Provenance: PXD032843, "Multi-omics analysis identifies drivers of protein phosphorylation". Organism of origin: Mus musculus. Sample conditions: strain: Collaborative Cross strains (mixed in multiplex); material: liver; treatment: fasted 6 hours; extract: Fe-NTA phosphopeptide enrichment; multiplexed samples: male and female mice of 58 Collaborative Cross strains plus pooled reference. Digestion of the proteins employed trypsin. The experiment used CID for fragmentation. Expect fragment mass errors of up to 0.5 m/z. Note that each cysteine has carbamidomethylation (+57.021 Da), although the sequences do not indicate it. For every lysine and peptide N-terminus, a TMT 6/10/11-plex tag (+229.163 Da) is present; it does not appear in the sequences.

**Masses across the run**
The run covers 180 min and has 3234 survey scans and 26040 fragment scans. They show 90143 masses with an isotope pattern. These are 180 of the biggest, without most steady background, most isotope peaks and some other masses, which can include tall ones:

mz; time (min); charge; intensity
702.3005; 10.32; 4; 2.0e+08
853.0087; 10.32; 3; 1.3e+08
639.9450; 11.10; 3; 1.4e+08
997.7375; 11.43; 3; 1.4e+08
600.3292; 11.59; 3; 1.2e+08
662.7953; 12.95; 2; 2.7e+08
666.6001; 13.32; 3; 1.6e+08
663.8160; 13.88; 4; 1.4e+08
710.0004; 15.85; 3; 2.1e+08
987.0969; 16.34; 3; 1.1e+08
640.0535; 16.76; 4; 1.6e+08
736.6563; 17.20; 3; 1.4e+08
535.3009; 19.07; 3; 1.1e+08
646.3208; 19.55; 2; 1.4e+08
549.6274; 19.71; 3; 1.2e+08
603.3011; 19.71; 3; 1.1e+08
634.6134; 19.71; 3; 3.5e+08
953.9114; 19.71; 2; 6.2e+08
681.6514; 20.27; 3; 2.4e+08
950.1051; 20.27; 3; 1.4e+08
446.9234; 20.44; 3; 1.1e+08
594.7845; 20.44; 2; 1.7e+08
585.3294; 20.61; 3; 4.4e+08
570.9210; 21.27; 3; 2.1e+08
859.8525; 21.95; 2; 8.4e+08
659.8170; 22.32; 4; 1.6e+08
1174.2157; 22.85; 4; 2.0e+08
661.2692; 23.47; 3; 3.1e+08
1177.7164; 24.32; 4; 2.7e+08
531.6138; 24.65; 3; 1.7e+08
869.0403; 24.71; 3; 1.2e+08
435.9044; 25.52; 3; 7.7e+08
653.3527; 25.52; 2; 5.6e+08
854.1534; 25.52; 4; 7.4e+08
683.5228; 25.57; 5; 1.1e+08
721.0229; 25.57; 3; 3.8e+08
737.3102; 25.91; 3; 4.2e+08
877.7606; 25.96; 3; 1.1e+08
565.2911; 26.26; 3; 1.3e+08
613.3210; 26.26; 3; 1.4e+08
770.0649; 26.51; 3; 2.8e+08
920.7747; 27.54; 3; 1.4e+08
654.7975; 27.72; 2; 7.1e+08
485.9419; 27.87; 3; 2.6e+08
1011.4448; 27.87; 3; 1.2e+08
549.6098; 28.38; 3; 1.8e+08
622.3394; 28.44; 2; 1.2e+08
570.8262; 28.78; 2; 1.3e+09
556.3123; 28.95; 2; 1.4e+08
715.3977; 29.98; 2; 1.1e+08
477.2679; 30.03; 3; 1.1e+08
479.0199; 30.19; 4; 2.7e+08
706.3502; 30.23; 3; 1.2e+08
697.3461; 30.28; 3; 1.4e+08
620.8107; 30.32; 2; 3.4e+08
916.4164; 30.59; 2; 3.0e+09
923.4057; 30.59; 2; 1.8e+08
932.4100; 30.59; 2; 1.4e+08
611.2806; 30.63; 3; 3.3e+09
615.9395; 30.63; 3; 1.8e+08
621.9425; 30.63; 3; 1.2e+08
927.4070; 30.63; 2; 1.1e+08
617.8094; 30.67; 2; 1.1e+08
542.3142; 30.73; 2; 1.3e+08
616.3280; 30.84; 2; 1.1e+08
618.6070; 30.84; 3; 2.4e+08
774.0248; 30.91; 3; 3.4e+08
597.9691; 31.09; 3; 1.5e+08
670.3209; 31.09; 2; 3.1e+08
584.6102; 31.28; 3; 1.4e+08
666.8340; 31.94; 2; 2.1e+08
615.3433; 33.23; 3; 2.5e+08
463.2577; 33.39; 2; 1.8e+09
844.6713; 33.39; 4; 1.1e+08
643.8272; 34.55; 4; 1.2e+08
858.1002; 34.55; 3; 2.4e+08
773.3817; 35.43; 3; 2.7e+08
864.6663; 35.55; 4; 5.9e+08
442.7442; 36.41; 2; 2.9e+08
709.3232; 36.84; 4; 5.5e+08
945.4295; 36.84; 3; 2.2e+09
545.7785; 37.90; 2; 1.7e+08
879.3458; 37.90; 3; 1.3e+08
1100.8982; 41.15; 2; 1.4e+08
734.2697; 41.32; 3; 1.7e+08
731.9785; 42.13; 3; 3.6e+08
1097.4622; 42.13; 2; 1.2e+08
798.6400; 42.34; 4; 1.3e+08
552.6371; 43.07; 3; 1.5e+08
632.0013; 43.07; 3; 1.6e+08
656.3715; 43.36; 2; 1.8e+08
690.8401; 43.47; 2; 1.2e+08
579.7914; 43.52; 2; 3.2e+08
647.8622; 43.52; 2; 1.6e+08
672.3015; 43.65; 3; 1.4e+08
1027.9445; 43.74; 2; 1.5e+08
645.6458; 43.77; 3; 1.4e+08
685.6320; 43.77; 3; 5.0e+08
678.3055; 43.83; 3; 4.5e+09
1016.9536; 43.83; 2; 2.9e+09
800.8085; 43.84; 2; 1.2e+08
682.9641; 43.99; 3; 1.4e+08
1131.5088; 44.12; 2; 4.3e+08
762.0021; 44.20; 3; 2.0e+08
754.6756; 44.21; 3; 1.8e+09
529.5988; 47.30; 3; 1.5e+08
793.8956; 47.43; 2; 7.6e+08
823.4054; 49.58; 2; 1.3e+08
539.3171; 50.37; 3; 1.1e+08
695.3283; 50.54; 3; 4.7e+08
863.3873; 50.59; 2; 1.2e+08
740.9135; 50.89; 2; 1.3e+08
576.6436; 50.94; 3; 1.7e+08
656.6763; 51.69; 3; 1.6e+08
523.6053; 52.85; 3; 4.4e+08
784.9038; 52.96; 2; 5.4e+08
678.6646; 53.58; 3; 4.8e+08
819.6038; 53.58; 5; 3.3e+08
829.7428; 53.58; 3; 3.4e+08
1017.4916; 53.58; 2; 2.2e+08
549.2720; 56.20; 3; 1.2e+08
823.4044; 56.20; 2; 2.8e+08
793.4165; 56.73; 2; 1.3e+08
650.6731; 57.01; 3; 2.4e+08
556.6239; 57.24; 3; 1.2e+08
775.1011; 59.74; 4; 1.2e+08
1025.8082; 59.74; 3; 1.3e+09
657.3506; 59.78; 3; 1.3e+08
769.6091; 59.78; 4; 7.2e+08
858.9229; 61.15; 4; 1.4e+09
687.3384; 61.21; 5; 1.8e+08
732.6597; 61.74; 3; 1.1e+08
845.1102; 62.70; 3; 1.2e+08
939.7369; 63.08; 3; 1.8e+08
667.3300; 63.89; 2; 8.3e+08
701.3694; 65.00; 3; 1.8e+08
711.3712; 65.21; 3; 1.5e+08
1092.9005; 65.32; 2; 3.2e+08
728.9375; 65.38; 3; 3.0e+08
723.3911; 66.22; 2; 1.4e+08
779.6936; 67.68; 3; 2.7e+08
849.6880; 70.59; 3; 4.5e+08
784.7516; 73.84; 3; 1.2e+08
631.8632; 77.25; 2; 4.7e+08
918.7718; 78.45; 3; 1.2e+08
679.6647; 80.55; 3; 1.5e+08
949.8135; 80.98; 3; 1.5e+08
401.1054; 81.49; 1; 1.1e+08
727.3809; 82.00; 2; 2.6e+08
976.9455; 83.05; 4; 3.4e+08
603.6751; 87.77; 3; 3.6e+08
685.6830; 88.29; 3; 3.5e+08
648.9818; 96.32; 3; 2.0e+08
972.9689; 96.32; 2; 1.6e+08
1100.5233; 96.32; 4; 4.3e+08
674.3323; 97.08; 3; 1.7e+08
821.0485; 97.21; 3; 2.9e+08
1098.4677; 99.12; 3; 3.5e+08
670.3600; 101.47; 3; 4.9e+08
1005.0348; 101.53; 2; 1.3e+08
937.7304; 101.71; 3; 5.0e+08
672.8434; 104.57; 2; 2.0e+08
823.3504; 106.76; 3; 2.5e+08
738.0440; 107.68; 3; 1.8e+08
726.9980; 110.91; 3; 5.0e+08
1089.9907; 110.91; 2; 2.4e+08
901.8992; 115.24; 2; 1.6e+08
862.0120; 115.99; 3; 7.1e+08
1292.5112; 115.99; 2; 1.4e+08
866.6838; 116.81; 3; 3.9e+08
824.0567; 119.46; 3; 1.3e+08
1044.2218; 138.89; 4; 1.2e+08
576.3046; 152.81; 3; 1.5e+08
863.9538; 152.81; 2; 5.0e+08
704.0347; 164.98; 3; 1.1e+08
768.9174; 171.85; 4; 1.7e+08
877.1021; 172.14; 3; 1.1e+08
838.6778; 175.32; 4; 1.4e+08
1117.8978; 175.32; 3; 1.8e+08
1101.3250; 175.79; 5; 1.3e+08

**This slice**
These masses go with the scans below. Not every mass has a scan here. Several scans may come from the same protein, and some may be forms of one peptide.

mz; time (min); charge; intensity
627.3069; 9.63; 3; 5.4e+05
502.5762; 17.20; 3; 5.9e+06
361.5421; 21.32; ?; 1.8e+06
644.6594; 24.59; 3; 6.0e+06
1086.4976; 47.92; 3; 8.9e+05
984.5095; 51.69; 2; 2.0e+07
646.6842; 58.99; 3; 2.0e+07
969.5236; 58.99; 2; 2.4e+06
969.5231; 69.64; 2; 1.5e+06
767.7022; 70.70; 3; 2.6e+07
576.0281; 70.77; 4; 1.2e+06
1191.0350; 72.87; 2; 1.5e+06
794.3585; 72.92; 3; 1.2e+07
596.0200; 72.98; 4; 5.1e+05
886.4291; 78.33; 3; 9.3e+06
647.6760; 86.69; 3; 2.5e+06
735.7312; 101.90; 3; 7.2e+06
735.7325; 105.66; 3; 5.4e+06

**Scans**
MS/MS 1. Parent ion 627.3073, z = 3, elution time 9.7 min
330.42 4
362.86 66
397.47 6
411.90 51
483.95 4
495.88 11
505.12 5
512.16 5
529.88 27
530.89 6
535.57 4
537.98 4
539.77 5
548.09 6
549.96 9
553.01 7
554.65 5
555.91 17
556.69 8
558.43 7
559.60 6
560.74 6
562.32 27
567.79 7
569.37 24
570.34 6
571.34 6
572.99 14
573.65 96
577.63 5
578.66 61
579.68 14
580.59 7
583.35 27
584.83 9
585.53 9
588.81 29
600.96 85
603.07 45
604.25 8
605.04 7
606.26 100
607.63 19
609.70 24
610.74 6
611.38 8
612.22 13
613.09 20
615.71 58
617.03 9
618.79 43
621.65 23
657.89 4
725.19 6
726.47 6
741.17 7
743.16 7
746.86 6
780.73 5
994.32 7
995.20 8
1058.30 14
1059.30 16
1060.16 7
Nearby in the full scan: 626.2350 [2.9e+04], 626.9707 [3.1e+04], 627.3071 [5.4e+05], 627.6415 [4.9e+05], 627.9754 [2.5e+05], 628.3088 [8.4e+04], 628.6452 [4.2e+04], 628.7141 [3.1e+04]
Hits:
#1 SAPRT(+79.97)PAM(+15.99)QPAGSAGR (fairly high)
Peak assignments:
- b5-98(2+), 362.86
- b5(2+), 411.90
- b7(2+), 495.88
- y11(2+), 529.88
- b8(2+), 569.37
- precursor-18(3+), 621.65
- y14(2+), 746.86
- y11, 1058.30

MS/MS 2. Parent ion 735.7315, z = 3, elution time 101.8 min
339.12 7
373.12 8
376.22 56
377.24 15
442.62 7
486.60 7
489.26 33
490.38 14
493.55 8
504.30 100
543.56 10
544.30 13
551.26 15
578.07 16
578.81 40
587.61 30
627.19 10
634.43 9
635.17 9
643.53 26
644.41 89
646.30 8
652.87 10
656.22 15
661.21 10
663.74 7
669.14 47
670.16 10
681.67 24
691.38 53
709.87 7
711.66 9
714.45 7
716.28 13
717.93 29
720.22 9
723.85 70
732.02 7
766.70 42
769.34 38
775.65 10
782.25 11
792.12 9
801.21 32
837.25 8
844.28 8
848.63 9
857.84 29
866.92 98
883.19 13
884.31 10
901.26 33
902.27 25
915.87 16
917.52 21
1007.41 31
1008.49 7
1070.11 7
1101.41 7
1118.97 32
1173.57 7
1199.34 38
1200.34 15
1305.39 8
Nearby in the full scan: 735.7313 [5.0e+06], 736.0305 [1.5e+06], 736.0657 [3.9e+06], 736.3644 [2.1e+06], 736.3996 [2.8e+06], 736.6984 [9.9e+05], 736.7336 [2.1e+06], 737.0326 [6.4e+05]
Hits:
#1 TGSLQLSSTSIGTSS(+79.97)LK (medium)
#2 TGSLQLSSTSIGTS(+79.97)SLK (very low)
#3 TGSLQLSSTSIGT(+79.97)SSLK (very low)
The peaks do not settle the modification site.
Peak assignments under the best match:
- y1, 376.22
- y1 13C, 377.24
- y2, 489.26
- y2 13C, 490.38
- y8(2+), 551.26
- b11(2+), 652.87
- y3, 656.22
- b12(2+), 681.67
- b5, 716.28
- b13(2+), 732.02
- b14(2+), 775.65
- y5, 844.28
- b16-98(2+), 866.92
- y6, 901.26
- b16(2+), 915.87
- y8, 1101.41
- b10-18, 1173.57

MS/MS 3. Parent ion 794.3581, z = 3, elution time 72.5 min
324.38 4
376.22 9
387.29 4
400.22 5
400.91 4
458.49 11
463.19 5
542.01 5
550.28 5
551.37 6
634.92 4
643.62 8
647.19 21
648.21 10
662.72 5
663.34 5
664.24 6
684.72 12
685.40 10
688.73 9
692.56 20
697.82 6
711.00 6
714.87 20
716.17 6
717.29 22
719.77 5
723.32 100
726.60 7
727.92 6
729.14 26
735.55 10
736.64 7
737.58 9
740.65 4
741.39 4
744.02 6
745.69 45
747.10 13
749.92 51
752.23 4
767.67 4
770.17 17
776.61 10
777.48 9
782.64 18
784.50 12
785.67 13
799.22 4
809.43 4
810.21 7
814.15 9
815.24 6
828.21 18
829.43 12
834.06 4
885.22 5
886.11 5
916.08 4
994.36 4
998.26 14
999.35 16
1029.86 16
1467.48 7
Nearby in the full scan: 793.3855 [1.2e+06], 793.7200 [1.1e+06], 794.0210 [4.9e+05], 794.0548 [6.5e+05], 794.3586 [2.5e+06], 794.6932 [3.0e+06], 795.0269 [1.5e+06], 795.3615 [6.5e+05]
Hits:
#1 DPDSALGIS(+79.97)DGETS(+79.97)PSSK (fairly high)
Peak assignments:
- y1, 376.22
- y2, 463.19
- y3, 550.28
- y4, 647.19
- y4 13C, 648.21
- b12-98(2+), 684.72
- y10(2+), 692.56
- y5-98, 716.17
- b13-98(2+), 735.55
- b13(2+), 784.50
- b6-18, 810.21
- y5, 814.15
- b6, 828.21
- b7, 885.22
- b15(2+), 916.08
- b17-18(2+), 994.36
- b8, 998.26

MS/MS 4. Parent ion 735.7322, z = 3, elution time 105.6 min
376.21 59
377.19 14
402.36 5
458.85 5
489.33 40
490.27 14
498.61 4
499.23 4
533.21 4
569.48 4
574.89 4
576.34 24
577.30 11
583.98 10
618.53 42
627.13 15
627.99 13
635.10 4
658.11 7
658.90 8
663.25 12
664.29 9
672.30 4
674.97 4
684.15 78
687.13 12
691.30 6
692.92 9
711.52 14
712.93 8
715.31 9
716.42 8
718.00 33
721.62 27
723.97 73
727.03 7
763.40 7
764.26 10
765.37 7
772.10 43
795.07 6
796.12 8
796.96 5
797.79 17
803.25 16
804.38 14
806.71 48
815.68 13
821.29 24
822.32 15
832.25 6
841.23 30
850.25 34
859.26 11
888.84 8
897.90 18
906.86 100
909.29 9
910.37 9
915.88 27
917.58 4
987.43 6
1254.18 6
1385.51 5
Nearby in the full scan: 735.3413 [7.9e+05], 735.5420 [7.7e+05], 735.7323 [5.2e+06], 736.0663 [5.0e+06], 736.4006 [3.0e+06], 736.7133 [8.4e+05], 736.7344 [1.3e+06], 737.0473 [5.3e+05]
Hits:
#1 TGSLQLSSTS(+79.97)IGTSSLK (very low)
#2 TGSLQLS(+79.97)STSIGTSSLK (very low)
#3 TGSLQLSS(+79.97)TSIGTSSLK (very low)
#4 TGSLQLSST(+79.97)SIGTSSLK (very low)
The peaks do not settle the modification site.
Peak assignments under the best match:
- y1, 376.21
- y1 13C, 377.19
- y2, 489.33
- y2 13C, 490.27
- y3, 576.34
- y3 13C, 577.30
- y4, 663.25
- b12-98(2+), 672.30
- b11-18(2+), 684.15
- b11(2+), 692.92
- b12(2+), 721.62
- y5, 764.26
- b13(2+), 772.10
- b14-18(2+), 806.71
- b14(2+), 815.68
- y6, 821.29
- y6 13C, 822.32
- b15-18(2+), 850.25
- b15(2+), 859.26
- y15(2+), 909.29
- b16(2+), 915.88
- y7-17, 917.58

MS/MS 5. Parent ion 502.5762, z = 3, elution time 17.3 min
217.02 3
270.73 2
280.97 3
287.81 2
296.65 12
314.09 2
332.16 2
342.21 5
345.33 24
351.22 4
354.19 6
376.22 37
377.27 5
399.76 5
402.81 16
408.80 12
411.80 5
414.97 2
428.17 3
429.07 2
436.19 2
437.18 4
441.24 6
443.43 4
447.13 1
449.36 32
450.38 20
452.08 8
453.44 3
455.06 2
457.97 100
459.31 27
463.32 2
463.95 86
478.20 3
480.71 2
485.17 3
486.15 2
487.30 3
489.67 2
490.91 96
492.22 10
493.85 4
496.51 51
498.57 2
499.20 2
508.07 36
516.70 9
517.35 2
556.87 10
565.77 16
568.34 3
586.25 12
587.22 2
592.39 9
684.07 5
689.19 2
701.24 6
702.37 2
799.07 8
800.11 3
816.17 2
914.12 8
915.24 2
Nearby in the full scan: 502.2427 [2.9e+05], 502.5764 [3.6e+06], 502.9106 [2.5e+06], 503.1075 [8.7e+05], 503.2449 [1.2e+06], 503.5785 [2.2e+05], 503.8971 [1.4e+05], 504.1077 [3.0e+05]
Hits:
#1 S(+79.97)TSVDDTDK (low)
#2 ST(+79.97)SVDDTDK (very low)
#3 STS(+79.97)VDDTDK (very low)
The peaks do not settle the modification site.
Peak assignments under the best match:
- y3(2+), 296.65
- y4-18(2+) or y4-17(2+), 345.33
- b5-98(2+), 351.22
- y4(2+), 354.19
- y1, 376.22
- y1 13C, 377.27
- y5-18(2+) or y5-17(2+), 402.81
- b6-98(2+), 408.80
- y6-18(2+), 452.08
- b6(2+), 457.97
- b7-98(2+), 459.31
- y2, 490.91
- precursor-18(3+), 496.51
- b7(2+), 508.07
- b8-98(2+), 516.70
- b8-18(2+) or a3, 556.87
- b8(2+), 565.77
- b4-98, 586.25
- b4-98 13C, 587.22
- y3, 592.39
- b4, 684.07
- b5-98, 701.24
- b5-98 13C, 702.37
- b5, 799.07
- b5 13C, 800.11
- b6-98, 816.17
- b6, 914.12
- b6 13C, 915.24

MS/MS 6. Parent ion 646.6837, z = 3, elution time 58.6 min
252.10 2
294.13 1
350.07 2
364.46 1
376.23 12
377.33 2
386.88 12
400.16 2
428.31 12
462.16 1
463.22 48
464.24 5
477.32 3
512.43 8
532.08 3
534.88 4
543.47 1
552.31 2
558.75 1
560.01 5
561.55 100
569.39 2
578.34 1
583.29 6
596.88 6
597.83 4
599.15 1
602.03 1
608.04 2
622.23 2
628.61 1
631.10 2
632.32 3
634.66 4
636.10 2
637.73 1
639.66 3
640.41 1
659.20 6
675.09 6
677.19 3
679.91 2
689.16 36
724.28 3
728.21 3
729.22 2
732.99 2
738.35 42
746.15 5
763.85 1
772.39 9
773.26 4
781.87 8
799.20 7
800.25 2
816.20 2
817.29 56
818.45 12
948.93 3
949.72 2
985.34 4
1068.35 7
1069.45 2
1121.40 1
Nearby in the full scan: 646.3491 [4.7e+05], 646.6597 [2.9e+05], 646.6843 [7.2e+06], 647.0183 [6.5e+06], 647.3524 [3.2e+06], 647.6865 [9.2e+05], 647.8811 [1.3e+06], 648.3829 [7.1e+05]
Hits:
#1 EQTASAPAT(+79.97)PLVSK (high)
Peak assignments:
- y1, 376.23
- y1 13C, 377.33
- y5(2+), 386.88
- y6-98(2+), 428.31
- y2, 463.22
- y2 13C, 464.24
- y6(2+), 477.32
- b9-98(2+), 534.88
- y8(2+), 561.55
- b10-98(2+), 583.29
- y9(2+), 596.88
- b10(2+), 632.32
- b11-98(2+), 639.66
- b4, 659.20
- y12-98(2+), 677.19
- b11(2+) or b12-98(2+), 689.16
- b5-18, 728.21
- b12(2+), 738.35
- b5, 746.15
- y5, 772.39
- y5 13C, 773.26
- b13(2+), 781.87
- b6-18, 799.20
- b6-18 13C, 800.25
- b6, 817.29
- b6 13C, 818.45
- b8, 985.34
- b9-98, 1068.35
- b9-98 13C, 1069.45

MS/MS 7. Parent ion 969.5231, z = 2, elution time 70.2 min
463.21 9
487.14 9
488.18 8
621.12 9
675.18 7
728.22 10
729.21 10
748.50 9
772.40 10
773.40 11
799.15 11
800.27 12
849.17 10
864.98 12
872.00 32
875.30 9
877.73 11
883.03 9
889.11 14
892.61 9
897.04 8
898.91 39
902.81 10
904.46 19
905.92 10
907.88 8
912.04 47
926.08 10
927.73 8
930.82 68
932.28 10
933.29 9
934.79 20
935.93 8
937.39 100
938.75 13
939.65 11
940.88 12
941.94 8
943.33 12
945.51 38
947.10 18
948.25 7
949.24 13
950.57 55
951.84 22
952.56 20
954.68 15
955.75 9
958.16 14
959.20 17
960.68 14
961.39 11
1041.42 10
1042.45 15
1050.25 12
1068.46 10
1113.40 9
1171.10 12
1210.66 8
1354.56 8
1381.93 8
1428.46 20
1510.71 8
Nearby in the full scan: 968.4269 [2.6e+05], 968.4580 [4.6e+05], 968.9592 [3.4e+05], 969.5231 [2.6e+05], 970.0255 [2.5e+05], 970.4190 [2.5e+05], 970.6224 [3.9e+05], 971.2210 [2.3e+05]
Hits:
#1 EQTASAPAT(+79.97)PLVSK (low)
#2 EQTAS(+79.97)APATPLVSK (very low)
#3 EQT(+79.97)ASAPATPLVSK (very low)
The peaks do not settle the modification site.
Peak assignments under the best match:
- y2, 463.21
- b2, 487.14
- y5, 772.40
- b6-17, 800.27
- precursor-18(2+), 960.68
- b9-98, 1068.46

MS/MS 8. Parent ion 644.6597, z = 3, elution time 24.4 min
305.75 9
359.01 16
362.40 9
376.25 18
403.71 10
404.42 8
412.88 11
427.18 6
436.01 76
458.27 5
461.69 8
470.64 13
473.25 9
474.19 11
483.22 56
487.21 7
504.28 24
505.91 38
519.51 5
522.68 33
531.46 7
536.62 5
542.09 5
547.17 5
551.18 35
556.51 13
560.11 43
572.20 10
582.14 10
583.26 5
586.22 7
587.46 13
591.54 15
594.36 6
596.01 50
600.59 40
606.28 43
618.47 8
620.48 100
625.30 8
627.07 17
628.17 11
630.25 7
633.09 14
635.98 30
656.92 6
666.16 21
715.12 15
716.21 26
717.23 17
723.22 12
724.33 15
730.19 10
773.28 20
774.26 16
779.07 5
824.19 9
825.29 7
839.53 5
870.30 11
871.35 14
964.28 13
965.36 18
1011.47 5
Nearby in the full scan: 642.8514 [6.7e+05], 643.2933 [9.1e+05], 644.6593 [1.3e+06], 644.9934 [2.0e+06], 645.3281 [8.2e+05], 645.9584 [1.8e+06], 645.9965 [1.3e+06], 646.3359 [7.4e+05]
Hits:
#1 ENHLTAS(+79.97)PGPDQK (fairly high)
#2 ENHLT(+79.97)ASPGPDQK (very low)
The peaks do not settle the modification site.
Peak assignments under the best match:
- b3(2+), 305.75
- b1, 359.01
- b4(2+), 362.40
- y1, 376.25
- b5(2+), 412.88
- y6(2+), 436.01
- b2, 473.25
- b7-98(2+), 483.22
- y2, 504.28
- y8-98(2+), 505.91
- b7-18(2+), 522.68
- b9-98(2+), 560.11
- a3, 582.14
- b11(2+), 715.12
- y4, 716.21
- b4, 723.22
- y11(2+) or b12-98(2+), 730.19
- y5, 773.28
- b5, 824.19
- y6, 870.30
- b7-98, 964.28

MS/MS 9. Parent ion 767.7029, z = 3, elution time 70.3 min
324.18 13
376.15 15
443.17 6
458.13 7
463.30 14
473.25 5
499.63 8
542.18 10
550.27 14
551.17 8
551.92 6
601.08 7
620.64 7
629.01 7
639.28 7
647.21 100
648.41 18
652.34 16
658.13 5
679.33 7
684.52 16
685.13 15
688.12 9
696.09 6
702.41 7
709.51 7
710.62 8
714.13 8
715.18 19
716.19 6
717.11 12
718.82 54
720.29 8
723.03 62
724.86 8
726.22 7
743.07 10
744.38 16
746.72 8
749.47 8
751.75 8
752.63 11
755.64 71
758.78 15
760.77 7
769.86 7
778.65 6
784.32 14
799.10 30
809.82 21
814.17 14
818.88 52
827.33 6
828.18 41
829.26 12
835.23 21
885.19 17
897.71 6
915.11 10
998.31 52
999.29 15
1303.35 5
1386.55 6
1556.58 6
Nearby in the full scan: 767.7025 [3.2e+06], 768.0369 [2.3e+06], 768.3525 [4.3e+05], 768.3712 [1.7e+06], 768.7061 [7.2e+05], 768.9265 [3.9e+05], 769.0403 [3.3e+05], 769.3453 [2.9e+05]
Relative to scan 3, this peptide measures about 79.97 Da lighter. Shared peaks include that scan's b7, b8, y1, y2, y3, y4 and y5. Moved by the same mass, divided by the ion's charge: that scan's b13(2+) to 744.38, y10(2+) to 652.34.
Hits:
#1 DPDSALGISDGETS(+79.97)PSSK (fairly high)
Peak assignments:
- y4(2+), 324.18
- y1, 376.15
- y6(2+), 458.13
- y2, 463.30
- b8(2+), 499.63
- y3, 550.27
- y4, 647.21
- y10(2+), 652.34
- y12-98(2+), 688.12
- b5, 715.18
- b13(2+), 744.38
- b14-98(2+), 778.65
- y5, 814.17
- b14-18(2+), 818.88
- b15-98(2+), 827.33
- b6 or b14(2+), 828.18
- b7, 885.19
- y6, 915.11
- b8, 998.31
- b8 13C, 999.29
- y10, 1303.35
- b12, 1386.55
- b14-98, 1556.58

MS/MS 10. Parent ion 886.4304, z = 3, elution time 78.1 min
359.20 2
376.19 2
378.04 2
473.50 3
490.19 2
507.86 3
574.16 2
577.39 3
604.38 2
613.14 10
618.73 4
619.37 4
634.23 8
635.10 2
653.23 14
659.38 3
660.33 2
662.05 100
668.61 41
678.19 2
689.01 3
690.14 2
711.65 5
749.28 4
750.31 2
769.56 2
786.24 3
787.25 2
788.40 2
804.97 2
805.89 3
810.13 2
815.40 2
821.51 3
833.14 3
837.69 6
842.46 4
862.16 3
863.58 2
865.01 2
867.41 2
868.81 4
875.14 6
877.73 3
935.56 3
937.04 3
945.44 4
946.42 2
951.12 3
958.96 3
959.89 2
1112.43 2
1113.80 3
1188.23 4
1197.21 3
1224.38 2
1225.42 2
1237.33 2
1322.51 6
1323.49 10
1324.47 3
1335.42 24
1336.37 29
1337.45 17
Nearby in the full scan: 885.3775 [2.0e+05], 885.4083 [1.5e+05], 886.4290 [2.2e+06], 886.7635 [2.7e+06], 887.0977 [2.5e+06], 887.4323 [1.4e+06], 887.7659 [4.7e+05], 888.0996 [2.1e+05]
Hits:
#1 EPACTYGNNVPLS(+79.97)PVDGSNK (high)
Peak assignments:
- y1, 376.19
- y2, 490.19
- y8-98(2+), 507.86
- y9(2+), 613.14
- y4, 634.23
- y4 13C, 635.10
- y10-17(2+) or y10-18(2+), 653.23
- y10(2+), 662.05
- b10(2+), 668.61
- y5, 749.28
- y5 13C, 750.31
- y15(2+), 935.56
- y16-98(2+), 937.04
- y7, 945.44
- y7 13C, 946.42
- y8, 1112.43
- y9, 1225.42
- y10, 1322.51
- y11-98, 1323.49
- y11-98 13C, 1324.47
- b10, 1335.42

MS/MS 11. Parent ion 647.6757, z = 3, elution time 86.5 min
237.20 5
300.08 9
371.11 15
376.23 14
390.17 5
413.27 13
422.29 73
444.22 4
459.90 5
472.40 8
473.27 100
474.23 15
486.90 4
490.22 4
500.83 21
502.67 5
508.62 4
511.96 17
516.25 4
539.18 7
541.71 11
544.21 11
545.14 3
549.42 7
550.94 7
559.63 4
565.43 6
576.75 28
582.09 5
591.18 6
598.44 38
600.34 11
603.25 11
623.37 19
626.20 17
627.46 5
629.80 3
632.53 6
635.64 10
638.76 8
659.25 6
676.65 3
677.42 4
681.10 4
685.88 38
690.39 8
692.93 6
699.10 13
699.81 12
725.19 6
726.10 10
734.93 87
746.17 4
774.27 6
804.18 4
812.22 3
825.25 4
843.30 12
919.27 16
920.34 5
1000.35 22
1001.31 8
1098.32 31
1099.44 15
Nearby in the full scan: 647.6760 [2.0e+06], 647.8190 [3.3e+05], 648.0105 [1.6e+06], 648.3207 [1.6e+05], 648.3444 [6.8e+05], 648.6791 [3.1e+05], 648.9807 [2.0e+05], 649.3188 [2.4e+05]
Hits:
#1 PYISNT(+79.97)LPSDAPK (fairly high)
#2 PYIS(+79.97)NTLPSDAPK (very low)
The peaks do not settle the modification site.
Peak assignments under the best match:
- y1, 376.23
- y6-18(2+), 413.27
- y6(2+), 422.29
- b6-98(2+), 444.22
- y2, 473.27
- y2 13C, 474.23
- b2, 490.22
- b7-98(2+), 500.83
- y3, 544.21
- y3 13C, 545.14
- b8(2+), 598.44
- b3, 603.25
- y9(2+), 626.20
- y4, 659.25
- y11-98(2+), 677.42
- b11-98(2+), 685.88
- b4 or b10-18(2+), 690.39
- b10(2+), 699.10
- y11(2+) or b11-18(2+), 726.10
- b11(2+), 734.93
- y5, 746.17
- y6, 843.30
- b7-98, 1000.35
- b7-98 13C, 1001.31
- b7, 1098.32
- b7 13C, 1099.44

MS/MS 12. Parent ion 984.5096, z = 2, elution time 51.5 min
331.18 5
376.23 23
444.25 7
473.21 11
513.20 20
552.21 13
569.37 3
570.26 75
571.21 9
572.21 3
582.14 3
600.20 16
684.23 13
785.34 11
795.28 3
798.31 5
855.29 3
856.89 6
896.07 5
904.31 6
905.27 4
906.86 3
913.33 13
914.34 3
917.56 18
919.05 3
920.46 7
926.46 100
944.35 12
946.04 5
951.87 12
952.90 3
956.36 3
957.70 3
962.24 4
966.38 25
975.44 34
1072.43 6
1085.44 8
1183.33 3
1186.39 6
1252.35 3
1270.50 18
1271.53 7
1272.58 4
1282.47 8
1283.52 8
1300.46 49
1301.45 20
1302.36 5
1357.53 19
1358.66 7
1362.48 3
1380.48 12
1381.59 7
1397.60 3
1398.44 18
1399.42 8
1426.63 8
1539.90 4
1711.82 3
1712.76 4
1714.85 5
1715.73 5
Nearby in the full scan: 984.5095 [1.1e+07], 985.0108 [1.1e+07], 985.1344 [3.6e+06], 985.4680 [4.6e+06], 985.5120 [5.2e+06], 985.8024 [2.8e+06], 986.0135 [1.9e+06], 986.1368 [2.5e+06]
Hits:
#1 TLSS(+79.97)PTGTETNPPK (low)
#2 TLS(+79.97)SPTGTETNPPK (low)
The peaks do not settle the modification site.
Peak assignments under the best match:
- b1, 331.18
- y1, 376.23
- b2, 444.25
- y2, 473.21
- b3-18, 513.20
- y3-18, 552.21
- y3, 570.26
- y3 13C, 571.21
- b4-98, 600.20
- y4, 684.23
- y5, 785.34
- b5, 795.28
- b6-98, 798.31
- b7-98, 855.29
- b8-98, 956.36
- precursor-18(2+), 975.44
- y8, 1072.43
- b9-98, 1085.44
- b9, 1183.33
- b10-98, 1186.39
- y10, 1270.50
- y10 13C, 1271.53
- b11-98, 1300.46
- b11-98 13C, 1301.45
- b11-18, 1380.48
- b12-98, 1397.60
- b11, 1398.44
- b11 13C, 1399.42
- y12-98, 1426.63

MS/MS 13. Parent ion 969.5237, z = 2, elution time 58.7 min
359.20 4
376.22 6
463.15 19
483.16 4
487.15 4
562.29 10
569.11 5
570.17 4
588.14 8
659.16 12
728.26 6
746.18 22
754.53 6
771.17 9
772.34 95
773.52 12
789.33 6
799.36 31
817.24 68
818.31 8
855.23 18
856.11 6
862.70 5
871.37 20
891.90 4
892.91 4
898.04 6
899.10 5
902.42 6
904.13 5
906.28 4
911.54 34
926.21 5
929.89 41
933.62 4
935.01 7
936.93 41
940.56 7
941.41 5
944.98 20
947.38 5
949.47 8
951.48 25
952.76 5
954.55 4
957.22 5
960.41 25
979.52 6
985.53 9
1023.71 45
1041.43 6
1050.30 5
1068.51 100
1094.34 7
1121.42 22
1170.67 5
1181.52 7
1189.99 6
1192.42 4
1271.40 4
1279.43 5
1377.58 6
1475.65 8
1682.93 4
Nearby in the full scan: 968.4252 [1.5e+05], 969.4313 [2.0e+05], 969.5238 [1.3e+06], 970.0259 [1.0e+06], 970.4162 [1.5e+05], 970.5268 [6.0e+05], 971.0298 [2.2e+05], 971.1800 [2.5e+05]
The same neutral mass as scan 6, at another charge and at about the same time. Recurring here: scan 6's b4, b5, b6, b8, y1, y2 and y5.
Hits:
#1 EQTASAPAT(+79.97)PLVSK (high)
Peak assignments:
- y1, 376.22
- y2, 463.15
- b2, 487.15
- y3, 562.29
- b3, 588.14
- b4, 659.16
- b5-18, 728.26
- b5, 746.18
- y5, 772.34
- y5 13C, 773.52
- a6, 789.33
- b6-18, 799.36
- b6, 817.24
- b6 13C, 818.31
- precursor-18(2+), 960.41
- b8, 985.53
- b9-98, 1068.51
- y8, 1121.42
- y10-98, 1181.52
- y9, 1192.42
- y10, 1279.43
- b12-98, 1377.58
- b12, 1475.65

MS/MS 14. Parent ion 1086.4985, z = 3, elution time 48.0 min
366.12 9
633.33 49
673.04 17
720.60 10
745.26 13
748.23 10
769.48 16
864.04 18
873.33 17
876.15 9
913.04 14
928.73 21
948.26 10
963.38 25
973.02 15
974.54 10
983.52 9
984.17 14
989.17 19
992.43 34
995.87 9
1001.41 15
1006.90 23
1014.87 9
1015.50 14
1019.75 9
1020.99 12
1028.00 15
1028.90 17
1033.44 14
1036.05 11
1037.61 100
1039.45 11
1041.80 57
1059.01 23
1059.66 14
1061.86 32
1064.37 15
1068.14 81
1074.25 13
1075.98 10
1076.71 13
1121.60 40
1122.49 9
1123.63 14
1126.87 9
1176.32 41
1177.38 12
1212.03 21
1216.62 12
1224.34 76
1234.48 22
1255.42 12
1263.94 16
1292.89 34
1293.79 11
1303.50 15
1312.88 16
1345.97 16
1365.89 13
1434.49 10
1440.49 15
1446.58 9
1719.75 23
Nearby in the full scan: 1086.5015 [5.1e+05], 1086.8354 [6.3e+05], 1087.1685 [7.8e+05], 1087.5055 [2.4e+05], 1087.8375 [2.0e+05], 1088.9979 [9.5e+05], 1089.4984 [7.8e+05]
Hits:
#1 ADETVQTSDGSISAQHS(+79.97)SASLQDSVNASR (medium)
#2 ADETVQTSDGSISAQHSS(+79.97)ASLQDSVNASR (very low)
#3 ADETVQTSDGSISAQHSSAS(+79.97)LQDSVNASR (very low)
The peaks do not settle the modification site.
Peak assignments under the best match:
- y6, 633.33
- b5, 745.26
- y7, 748.23
- y17-98(2+), 864.04
- b6, 873.33
- y8, 876.15
- y17(2+), 913.04
- b16(2+), 928.73
- y27(3+), 948.26
- b17-98(2+), 963.38
- b7, 974.54
- y9, 989.17
- y20-98(2+), 992.43
- b18-98(2+), 1006.90
- y20(2+), 1041.80
- b9, 1176.32
- b9 13C, 1177.38
- y12, 1234.48
- b22(2+), 1255.42
- b23-98(2+), 1263.94
- y13-98 or b11-17, 1303.50
- b23(2+), 1312.88
- y14-98, 1440.49
- b15, 1719.75

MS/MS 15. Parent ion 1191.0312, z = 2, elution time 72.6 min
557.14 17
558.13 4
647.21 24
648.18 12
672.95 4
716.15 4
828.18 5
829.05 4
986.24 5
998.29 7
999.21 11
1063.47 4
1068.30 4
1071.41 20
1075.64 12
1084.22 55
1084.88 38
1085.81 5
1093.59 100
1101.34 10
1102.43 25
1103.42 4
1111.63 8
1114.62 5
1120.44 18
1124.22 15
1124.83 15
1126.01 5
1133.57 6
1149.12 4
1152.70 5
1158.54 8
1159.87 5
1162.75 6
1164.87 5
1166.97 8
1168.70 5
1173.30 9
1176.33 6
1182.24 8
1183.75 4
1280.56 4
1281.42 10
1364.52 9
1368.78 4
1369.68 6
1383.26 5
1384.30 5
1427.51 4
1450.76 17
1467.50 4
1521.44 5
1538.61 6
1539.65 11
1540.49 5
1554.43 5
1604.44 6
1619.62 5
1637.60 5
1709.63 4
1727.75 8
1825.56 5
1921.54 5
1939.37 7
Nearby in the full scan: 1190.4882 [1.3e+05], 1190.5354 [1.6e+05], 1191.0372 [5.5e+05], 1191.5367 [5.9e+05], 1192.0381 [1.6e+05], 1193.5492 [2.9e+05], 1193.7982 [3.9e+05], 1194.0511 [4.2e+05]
The same neutral mass as scan 3, at another charge and at about the same time. Shared peaks include that scan's b6, b8 and y4.
Hits:
#1 DPDSALGIS(+79.97)DGETS(+79.97)PSSK (medium)
#2 DPDSALGISDGET(+79.97)S(+79.97)PSSK (very low)
The peaks do not settle the modification site.
Peak assignments under the best match:
- b3, 557.14
- b3 13C, 558.13
- y4, 647.21
- y4 13C, 648.18
- y5-98, 716.15
- b6, 828.18
- b8, 998.29
- y8-17, 1084.22
- y8, 1101.34
- b10, 1280.56
- y10, 1383.26
- y10 13C, 1384.30
- a13, 1539.65
- y16-18, 1921.54

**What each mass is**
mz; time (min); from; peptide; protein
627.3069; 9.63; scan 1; SAPRT(+79.97)PAM(+15.99)QPAGSAGR; a variant or close relative of Cobll1
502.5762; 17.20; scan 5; S(+79.97)TSVDDTDK (site uncertain); Cobll1
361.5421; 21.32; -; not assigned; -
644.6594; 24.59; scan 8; ENHLTAS(+79.97)PGPDQK (site uncertain); Cobll1
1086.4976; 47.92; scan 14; ADETVQTSDGSISAQHS(+79.97)SASLQDSVNASR (site uncertain); Cobll1
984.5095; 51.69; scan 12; TLSS(+79.97)PTGTETNPPK (site uncertain); Cobll1
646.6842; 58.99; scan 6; EQTASAPAT(+79.97)PLVSK; Cobll1
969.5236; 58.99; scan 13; EQTASAPAT(+79.97)PLVSK; Cobll1
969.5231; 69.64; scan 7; EQTASAPAT(+79.97)PLVSK (site uncertain); Cobll1
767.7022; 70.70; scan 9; DPDSALGISDGETS(+79.97)PSSK; Cobll1
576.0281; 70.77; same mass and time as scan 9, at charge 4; DPDSALGISDGETS(+79.97)PSSK; Cobll1
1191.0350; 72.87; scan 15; DPDSALGIS(+79.97)DGETS(+79.97)PSSK (uncertain); Cobll1, if the peptide is right
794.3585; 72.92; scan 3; DPDSALGIS(+79.97)DGETS(+79.97)PSSK; Cobll1
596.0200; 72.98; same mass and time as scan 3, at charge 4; DPDSALGIS(+79.97)DGETS(+79.97)PSSK; Cobll1
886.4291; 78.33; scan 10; EPACTYGNNVPLS(+79.97)PVDGSNK; Cobll1
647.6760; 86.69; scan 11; PYISNT(+79.97)LPSDAPK (site uncertain); Cobll1
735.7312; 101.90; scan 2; TGSLQLSSTSIGTSS(+79.97)LK (site uncertain); Cobll1
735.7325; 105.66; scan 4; TGSLQLSSTS(+79.97)IGTSSLK (site uncertain); Cobll1

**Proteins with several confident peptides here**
- Scans 1, 2, 3, 4, 5, 6, 7, 8, 9, 10, 11, 12, 13 and 14: 10 peptides of Cordon-bleu protein-like 1 (Cobll1, Q3UMF0) or of its close relatives. Scan 15 may belong here too.